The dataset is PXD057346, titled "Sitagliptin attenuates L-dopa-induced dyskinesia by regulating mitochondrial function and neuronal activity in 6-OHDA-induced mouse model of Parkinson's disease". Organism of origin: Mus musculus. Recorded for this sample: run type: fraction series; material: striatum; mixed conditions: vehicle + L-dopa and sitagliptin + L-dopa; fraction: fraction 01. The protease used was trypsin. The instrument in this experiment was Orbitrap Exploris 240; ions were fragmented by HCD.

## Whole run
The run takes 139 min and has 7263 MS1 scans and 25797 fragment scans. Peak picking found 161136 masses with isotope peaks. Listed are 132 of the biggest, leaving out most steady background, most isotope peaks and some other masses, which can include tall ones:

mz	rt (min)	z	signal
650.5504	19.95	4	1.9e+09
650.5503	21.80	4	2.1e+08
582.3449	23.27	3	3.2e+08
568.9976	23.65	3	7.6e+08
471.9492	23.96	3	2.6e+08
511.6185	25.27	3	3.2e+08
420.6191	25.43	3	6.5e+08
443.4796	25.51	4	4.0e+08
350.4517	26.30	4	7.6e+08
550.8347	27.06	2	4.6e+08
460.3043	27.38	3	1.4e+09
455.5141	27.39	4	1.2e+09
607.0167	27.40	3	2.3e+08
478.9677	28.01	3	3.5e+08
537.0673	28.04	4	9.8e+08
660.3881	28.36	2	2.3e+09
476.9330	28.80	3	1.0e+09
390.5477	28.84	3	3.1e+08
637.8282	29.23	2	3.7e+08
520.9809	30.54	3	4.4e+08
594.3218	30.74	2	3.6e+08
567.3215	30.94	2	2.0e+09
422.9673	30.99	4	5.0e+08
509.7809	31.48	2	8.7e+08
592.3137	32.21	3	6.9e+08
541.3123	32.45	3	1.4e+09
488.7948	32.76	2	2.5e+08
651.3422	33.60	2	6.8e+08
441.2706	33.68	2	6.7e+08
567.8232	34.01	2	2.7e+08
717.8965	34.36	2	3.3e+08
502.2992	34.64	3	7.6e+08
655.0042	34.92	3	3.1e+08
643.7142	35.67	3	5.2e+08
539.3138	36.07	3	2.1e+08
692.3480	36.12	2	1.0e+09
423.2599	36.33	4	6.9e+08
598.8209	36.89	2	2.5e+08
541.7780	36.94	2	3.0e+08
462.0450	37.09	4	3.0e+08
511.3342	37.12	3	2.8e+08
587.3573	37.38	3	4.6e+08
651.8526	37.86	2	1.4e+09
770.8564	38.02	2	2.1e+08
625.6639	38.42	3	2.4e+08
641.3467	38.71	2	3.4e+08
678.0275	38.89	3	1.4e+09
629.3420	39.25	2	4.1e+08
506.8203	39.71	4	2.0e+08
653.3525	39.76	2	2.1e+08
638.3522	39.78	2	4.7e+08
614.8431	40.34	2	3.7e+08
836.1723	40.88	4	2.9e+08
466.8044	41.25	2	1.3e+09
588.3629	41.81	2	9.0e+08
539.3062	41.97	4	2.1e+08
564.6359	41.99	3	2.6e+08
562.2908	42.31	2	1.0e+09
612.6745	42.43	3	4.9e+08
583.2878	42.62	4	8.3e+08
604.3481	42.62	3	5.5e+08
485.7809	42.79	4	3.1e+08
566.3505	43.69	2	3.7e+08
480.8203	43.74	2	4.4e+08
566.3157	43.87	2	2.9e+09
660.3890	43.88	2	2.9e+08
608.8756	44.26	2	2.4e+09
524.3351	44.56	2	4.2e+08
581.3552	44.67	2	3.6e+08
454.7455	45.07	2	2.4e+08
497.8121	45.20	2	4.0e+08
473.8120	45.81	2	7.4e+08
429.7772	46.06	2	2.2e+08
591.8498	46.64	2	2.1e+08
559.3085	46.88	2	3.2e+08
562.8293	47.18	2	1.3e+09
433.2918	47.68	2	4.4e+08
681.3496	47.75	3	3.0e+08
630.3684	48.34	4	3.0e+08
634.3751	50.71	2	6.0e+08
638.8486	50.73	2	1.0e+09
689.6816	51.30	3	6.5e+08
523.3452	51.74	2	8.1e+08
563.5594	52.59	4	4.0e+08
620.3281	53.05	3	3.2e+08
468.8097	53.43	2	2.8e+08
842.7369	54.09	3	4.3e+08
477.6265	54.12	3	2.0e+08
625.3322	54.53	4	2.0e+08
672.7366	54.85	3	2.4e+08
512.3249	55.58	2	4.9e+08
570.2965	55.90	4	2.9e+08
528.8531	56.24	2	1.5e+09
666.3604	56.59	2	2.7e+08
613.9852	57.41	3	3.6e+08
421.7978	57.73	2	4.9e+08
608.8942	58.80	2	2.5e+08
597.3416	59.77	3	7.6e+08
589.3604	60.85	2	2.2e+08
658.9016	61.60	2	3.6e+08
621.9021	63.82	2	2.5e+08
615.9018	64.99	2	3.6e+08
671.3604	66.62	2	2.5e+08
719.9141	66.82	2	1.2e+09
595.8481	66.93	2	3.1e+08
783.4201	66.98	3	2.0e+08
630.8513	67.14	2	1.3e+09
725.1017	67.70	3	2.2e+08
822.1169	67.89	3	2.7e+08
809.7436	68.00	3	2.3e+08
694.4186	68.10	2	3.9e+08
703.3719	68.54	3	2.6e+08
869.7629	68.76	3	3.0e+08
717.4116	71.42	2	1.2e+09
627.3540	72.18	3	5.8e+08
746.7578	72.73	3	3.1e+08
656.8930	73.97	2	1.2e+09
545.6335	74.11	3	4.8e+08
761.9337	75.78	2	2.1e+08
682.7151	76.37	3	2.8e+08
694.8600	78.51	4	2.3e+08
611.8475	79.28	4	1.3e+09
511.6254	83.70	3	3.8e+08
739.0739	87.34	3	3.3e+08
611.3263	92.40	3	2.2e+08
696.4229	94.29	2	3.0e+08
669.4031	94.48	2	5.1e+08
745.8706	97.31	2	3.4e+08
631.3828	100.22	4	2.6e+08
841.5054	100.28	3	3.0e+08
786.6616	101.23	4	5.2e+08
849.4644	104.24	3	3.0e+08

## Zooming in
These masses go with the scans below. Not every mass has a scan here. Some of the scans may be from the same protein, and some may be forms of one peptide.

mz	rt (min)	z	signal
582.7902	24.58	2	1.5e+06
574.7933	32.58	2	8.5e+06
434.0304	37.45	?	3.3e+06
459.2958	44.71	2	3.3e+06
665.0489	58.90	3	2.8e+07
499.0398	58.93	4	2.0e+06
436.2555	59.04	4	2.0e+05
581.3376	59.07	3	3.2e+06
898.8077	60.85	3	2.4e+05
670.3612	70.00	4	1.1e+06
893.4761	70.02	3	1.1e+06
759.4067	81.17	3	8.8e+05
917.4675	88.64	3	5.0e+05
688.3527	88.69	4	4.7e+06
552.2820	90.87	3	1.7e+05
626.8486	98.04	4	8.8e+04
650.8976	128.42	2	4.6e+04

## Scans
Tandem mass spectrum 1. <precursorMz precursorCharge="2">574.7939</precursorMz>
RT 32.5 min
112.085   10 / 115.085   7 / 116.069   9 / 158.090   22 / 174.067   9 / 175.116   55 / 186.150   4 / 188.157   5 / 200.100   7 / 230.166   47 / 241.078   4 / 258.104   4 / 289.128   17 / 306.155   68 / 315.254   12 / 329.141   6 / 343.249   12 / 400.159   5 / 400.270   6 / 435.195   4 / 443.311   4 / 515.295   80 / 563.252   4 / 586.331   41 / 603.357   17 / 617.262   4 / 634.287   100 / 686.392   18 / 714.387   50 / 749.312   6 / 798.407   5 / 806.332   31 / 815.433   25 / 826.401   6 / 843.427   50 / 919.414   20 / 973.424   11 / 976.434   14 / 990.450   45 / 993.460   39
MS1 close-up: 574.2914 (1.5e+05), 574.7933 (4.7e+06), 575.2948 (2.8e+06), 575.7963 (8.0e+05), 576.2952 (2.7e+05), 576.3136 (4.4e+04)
Peak identities: imm. R-NH3 112.085, y1-NH3 158.090, y1 175.116, AQ internal 200.100, cleaved tag 230.166, QE internal 258.104, y2-NH3 289.128, y2 306.155, a1 315.254, AQE internal 329.141, b1 343.249, b2 400.270, y3 435.195, b3 515.295, y4 563.252, b4 586.331, y5-NH3 617.262, y5 634.287, a5 686.392, b5 714.387, y6 749.312, y7 806.332, a6 815.433, b6-NH3 826.401, b6 843.427
Proposed peptides:
1) (+229.16)-LGDAQEMR | 99%

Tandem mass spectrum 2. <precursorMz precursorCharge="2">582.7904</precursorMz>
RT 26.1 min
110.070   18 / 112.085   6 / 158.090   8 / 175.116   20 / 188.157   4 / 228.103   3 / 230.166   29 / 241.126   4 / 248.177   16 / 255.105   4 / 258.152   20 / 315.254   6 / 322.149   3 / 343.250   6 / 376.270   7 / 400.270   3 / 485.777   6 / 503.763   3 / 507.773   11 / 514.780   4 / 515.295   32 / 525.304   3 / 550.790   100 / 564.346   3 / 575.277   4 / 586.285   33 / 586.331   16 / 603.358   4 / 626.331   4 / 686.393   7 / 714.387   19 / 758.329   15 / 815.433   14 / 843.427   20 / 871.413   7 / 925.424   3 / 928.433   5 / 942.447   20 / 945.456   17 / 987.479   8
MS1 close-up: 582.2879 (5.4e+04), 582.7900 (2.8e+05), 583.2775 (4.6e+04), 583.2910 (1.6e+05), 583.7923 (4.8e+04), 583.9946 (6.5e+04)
Against scan 1, the neutral mass is about 15.99 Da heavier. Shared peaks include that scan's b1, b2, b3, b4, b5, b6 and y1. Moved by the same mass: scan 1's y2 to 322.149.
Peak identities: imm. R-NH3 112.085, y1-NH3 158.090, y1 175.116, cleaved tag 230.166, y2-CH4SO 258.152, a1 315.254, y2 322.149, b1 343.250, b2 400.270, b3 515.295, parent-CH4SO^2 550.790, y5-CH4SO 586.285, b4 586.331, a5 686.393, b5 714.387, y7-CH4SO 758.329, a6 815.433, b6 843.427
Proposed peptides:
1) (+229.16)-LGDAQEM(+15.99)R | 99%

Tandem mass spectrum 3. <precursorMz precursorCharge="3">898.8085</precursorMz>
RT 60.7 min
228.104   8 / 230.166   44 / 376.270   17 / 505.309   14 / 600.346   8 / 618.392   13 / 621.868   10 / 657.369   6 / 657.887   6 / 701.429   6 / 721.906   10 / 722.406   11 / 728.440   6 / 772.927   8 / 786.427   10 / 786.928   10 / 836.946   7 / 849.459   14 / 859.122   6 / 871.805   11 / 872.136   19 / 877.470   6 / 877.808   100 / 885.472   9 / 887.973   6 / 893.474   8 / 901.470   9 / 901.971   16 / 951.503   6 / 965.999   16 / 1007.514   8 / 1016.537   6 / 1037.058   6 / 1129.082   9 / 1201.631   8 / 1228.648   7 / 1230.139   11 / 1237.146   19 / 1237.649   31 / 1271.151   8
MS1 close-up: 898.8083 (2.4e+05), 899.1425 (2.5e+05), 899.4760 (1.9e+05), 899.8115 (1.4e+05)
Peak identities: cleaved tag 230.166, y1 376.270, y2 505.309, b3 600.346, y3 618.392, b7^2 621.868, b4 657.369, y4-CH4SO 701.429, b9^2 721.906, b9^2 13C 722.406, b10^2 786.427, b10^2 13C 786.928, b11^2 836.946, parent-CH4SO^3 877.470, b6 885.472, b12^2 901.470, b12^2 13C 901.971
Proposed peptides:
1) (+42.01)-AK(+229.16)EGVEK(+229.16)AEETEQM(+15.99)IEK(+229.16) | 99%

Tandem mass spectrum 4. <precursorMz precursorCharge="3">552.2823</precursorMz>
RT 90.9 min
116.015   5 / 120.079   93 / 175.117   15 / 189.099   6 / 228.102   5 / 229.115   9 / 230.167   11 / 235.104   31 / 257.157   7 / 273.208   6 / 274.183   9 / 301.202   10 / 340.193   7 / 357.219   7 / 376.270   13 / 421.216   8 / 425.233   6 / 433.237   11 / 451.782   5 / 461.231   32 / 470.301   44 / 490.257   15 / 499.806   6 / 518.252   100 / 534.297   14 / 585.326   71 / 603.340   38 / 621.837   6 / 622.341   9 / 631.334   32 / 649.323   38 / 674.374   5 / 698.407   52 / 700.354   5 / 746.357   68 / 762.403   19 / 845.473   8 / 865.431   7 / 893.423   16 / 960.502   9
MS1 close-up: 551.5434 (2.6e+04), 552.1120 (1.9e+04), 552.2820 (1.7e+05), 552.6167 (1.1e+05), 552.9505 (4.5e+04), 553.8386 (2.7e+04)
Peak identities: imm. F 120.079, y1 175.117, LN(+0.98) internal 229.115, cleaved tag 230.167, y2-NH3 257.157, a1 273.208, y2 274.183, b1 301.202, y3-CH4SO 357.219, y3 421.216, a2 433.237, b2 461.231, y4-CH4SO 470.301, a3 490.257, b3 518.252, y4 534.297, y5-CH4SO 585.326, a4 603.340, b4 631.334, y5 649.323, y6-CH4SO 698.407, b5 746.357, y6 762.403, y7-CH4SO 845.473, a6 865.431, b6 893.423, y8-CH4SO 960.502
Proposed peptides:
1) (+229.16)-AC(+57.02)GLN(+0.98)FIDLM(+15.99)VR | 90%

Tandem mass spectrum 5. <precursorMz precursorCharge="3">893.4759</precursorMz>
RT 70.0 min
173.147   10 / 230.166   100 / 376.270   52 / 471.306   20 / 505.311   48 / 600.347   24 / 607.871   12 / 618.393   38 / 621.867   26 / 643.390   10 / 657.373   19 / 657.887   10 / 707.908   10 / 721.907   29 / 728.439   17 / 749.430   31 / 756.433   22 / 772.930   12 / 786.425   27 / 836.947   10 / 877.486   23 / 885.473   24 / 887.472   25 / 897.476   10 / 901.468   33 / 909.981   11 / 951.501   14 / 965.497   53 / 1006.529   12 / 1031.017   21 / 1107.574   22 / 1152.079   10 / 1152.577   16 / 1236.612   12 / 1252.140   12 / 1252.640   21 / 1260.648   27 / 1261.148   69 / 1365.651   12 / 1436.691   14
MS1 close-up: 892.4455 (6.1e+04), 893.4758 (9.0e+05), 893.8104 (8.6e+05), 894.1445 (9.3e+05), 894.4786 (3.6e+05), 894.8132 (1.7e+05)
Compared with scan 3, this peptide measures about 16.00 Da lighter. The peaks in common include scan 3's b7^2, b9^2, b10^2, b11^2, b12^2, y1, y2 and y3.
Peak identities: cleaved tag 230.166, y1 376.270, b2 471.306, y2 505.311, b3 600.347, y3 618.393, b7^2 621.867, K(+229.16)EGV internal 643.390, b4 657.373, b9^2 721.907, a5 728.439, y4 749.430, b5 756.433, b10^2 786.425, b11^2 836.947, y5 877.486, b6 885.473, parent-H2O^3 887.472, y11^2 897.476, b12^2 901.468, b13^2 965.497, y6 1006.529, b14^2 1031.017, y7 1107.574, b16^2 1152.079, b16^2 13C 1152.577, y8 1236.612, y9 1365.651, y10 1436.691
Proposed peptides:
1) (+42.01)-AK(+229.16)EGVEK(+229.16)AEETEQMIEK(+229.16) | 99%

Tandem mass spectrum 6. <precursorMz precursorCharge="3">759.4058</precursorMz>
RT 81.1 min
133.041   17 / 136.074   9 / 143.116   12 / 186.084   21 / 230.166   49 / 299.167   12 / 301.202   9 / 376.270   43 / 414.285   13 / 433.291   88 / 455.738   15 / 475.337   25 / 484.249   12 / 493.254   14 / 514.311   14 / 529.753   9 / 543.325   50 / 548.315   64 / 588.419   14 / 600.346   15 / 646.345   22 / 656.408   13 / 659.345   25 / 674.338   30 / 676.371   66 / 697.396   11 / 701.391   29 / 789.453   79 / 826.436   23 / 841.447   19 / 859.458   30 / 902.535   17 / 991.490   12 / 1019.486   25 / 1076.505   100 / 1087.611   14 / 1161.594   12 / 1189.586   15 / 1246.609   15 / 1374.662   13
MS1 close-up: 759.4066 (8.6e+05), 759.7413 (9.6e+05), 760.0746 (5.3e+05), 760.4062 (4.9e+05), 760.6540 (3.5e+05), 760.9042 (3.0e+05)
Peak identities: imm. C(cam) 133.041, GQ internal 186.084, cleaved tag 230.166, IGQ internal 299.167, b1 301.202, y1 376.270, b2 414.285, y2 433.291, b3 543.325, y3 548.315, b4 600.346, y4-NH3 659.345, y4 676.371, b5 701.391, y5 789.453, b7-H2O 841.447, b7 859.458, y6 902.535, a8 991.490, b8 1019.486, b9 1076.505, y8 1087.611, a10 1161.594, b10 1189.586, b11 1246.609, b12 1374.662
Proposed peptides:
1) (+229.16)-ALEGTGTC(+57.02)GIGQILQDGK(+229.16) | 99%

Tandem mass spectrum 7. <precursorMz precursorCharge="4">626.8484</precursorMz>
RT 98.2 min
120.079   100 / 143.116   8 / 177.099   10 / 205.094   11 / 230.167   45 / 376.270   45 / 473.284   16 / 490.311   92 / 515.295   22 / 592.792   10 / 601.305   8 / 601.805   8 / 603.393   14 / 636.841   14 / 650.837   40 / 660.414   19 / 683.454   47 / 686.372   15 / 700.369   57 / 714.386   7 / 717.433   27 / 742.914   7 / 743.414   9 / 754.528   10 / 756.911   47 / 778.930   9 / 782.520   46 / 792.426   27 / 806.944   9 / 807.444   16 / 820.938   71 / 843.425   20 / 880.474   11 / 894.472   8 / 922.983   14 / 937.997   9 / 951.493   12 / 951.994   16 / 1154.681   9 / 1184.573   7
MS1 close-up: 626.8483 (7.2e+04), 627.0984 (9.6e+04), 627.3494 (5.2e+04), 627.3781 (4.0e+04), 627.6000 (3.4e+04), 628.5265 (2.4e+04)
Relative to scan 1, the neutral mass is about 1355.79 Da heavier. Shared peaks include scan 1's b3, b5 and b6.
Peak identities: imm. F 120.079, GF-CO internal 177.099, GF internal 205.094, cleaved tag 230.167, y1 376.270, y2-NH3 473.284, y2 490.311, b3 515.295, b9-NH3^2 592.792, b9^2 601.305, b9^2 13C 601.805, y3 603.393, b10^2 650.837, y4 660.414, b11^2 700.369, b5 714.386, y5 717.433, b12^2 756.911, b13^2 792.426, b14^2 820.938, b6 843.425, b15^2 894.472, b16^2 922.983, b17^2 951.493, b17^2 13C 951.994, b9-NH3 1184.573
Proposed peptides:
1) (+229.16)-LGDAQEMRAVVLAGFGGLNK(+229.16) | 99%

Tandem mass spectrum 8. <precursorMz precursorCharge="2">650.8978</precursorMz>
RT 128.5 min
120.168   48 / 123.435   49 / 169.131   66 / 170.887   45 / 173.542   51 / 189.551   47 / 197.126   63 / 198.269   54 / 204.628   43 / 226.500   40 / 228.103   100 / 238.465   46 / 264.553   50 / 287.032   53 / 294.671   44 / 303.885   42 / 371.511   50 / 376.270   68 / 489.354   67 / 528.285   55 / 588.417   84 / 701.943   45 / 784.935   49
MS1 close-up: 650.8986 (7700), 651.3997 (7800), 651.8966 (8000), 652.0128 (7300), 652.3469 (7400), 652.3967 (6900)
Peak identities: none
Proposed peptides: unassigned

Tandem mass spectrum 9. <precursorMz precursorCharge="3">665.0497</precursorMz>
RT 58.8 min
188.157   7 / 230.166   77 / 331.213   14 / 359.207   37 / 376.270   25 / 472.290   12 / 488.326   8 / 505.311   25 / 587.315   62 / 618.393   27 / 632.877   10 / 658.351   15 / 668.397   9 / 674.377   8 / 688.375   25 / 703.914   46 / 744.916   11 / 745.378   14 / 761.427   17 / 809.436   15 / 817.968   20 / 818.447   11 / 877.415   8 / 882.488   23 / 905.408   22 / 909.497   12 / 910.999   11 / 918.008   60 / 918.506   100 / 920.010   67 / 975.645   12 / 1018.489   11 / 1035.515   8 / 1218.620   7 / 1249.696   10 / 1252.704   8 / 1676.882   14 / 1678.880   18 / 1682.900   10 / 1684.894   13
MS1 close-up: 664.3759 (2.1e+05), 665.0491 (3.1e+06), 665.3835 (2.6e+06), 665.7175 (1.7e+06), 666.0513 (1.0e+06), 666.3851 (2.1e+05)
Peak identities: cleaved tag 230.166, a1 331.213, b1 359.207, y1 376.270, b2 472.290, y4^2 488.326, y2 505.311, b3 587.315, y3 618.393, b4 658.351, y7^2 668.397, b8^2 688.375, y8^2 703.914, b9^2 744.916, b5 745.378, y9^2 761.427, b10^2 809.436, y10^2 817.968, a6 877.415, b6 905.408, y4 975.645, b7 1018.489
Proposed peptides:
1) (+229.16)-EIDASC(+57.02)IK(+229.16)IEK(+229.16) | 99%

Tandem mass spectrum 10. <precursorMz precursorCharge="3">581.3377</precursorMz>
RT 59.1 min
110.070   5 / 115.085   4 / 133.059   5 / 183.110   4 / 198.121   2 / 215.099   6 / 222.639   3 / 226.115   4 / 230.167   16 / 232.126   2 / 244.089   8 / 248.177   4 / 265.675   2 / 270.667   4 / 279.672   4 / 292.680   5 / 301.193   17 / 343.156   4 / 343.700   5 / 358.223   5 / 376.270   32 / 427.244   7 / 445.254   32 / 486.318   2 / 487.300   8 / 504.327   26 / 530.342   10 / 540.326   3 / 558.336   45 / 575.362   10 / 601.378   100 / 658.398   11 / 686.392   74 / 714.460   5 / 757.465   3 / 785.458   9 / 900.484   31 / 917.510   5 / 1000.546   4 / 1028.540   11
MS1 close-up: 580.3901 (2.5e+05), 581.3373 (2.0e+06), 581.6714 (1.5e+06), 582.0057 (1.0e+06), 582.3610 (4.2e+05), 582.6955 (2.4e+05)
Peak identities: PQ-CO internal 198.121, VD internal 215.099, PQ internal 226.115, cleaved tag 230.167, DQ internal 244.089, y3-NH3^2 292.680, y3^2 301.193, QVD internal 343.156, b2 358.223, y1 376.270, b3-H2O 427.244, b3 445.254, y2-H2O 486.318, y2-NH3 487.300, y2 504.327, a4 530.342, b4-H2O 540.326, b4 558.336, y3 601.378, a5 658.398, b5 686.392, y4 714.460, a6 757.465, b6 785.458, b7 900.484, a8 1000.546, b8 1028.540
Proposed peptides:
1) (+229.16)-GASLQVDQLPQK(+229.16) | 99%

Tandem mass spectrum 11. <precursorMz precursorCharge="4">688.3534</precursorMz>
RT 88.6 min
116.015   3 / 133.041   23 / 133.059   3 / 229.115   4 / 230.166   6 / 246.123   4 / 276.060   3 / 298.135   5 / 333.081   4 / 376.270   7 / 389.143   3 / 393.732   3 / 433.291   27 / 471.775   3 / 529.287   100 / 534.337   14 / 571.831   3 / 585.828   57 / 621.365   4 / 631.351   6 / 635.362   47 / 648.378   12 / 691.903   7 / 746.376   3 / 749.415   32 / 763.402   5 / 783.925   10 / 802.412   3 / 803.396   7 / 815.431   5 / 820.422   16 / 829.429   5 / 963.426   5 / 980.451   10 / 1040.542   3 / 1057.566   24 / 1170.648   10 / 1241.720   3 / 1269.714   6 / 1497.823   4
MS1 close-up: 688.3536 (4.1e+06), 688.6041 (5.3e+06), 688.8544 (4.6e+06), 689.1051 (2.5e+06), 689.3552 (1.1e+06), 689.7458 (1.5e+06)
Peak identities: imm. C(cam) 133.041, DI internal 229.115, cleaved tag 230.166, DC(+57.02) internal 276.060, C(+57.02)GD internal 333.081, y1 376.270, LDC(+57.02) internal 389.143, b5^2 393.732, y2 433.291, b7^2 471.775, b8^2 529.287, y3 534.337, b9^2 585.828, y4-NH3 631.351, b10^2 635.362, y4 648.378, b11^2 691.903, y5-NH3 746.376, b12^2 749.415, y5 763.402, y6-H2O 802.412, y6-NH3 803.396, y6 820.422, b13^2 829.429, y7-NH3 963.426, y7 980.451, b8-NH3 1040.542, b8 1057.566, b9 1170.648, a10 1241.720, b10 1269.714, b12 1497.823
Proposed peptides:
1) (+229.16)-RISAEGVDIVLDC(+57.02)LC(+57.02)GDNTGK(+229.16) | 99%

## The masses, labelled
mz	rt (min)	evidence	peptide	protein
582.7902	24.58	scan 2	(+229.16)-LGDAQEM(+15.99)R	Vat1l
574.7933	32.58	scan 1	(+229.16)-LGDAQEMR	Vat1l
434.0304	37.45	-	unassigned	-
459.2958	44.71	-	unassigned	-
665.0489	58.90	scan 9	(+229.16)-EIDASC(+57.02)IK(+229.16)IEK(+229.16)	Epha4
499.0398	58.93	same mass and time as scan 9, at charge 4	(+229.16)-EIDASC(+57.02)IK(+229.16)IEK(+229.16)	Epha4
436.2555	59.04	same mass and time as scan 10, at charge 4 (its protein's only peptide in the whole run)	(+229.16)-GASLQVDQLPQK(+229.16)	Cntnap3 (rests on one peptide)
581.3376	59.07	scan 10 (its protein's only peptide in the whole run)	(+229.16)-GASLQVDQLPQK(+229.16)	Cntnap3 (rests on one peptide)
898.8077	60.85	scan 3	(+42.01)-AK(+229.16)EGVEK(+229.16)AEETEQM(+15.99)IEK(+229.16)	Vat1l
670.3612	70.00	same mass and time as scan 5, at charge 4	(+42.01)-AK(+229.16)EGVEK(+229.16)AEETEQMIEK(+229.16)	Vat1l
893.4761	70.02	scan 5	(+42.01)-AK(+229.16)EGVEK(+229.16)AEETEQMIEK(+229.16)	Vat1l
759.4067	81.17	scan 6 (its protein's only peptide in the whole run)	(+229.16)-ALEGTGTC(+57.02)GIGQILQDGK(+229.16)	Scube1 (rests on one peptide)
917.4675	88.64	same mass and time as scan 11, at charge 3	(+229.16)-RISAEGVDIVLDC(+57.02)LC(+57.02)GDNTGK(+229.16)	Vat1l
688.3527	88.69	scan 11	(+229.16)-RISAEGVDIVLDC(+57.02)LC(+57.02)GDNTGK(+229.16)	Vat1l
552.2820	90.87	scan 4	(+229.16)-AC(+57.02)GLN(+0.98)FIDLM(+15.99)VR	Vat1l
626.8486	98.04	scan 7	(+229.16)-LGDAQEMRAVVLAGFGGLNK(+229.16)	Vat1l
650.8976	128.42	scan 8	unassigned	-

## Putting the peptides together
- Scans 1, 2, 3, 4, 5, 7 and 11: 5 peptides of Synaptic vesicle membrane protein VAT-1 homolog-like (Vat1l, Q80TB8). These scans cover residues 2-18, 34-53, 75-86 and 239-259 of its 417 residues.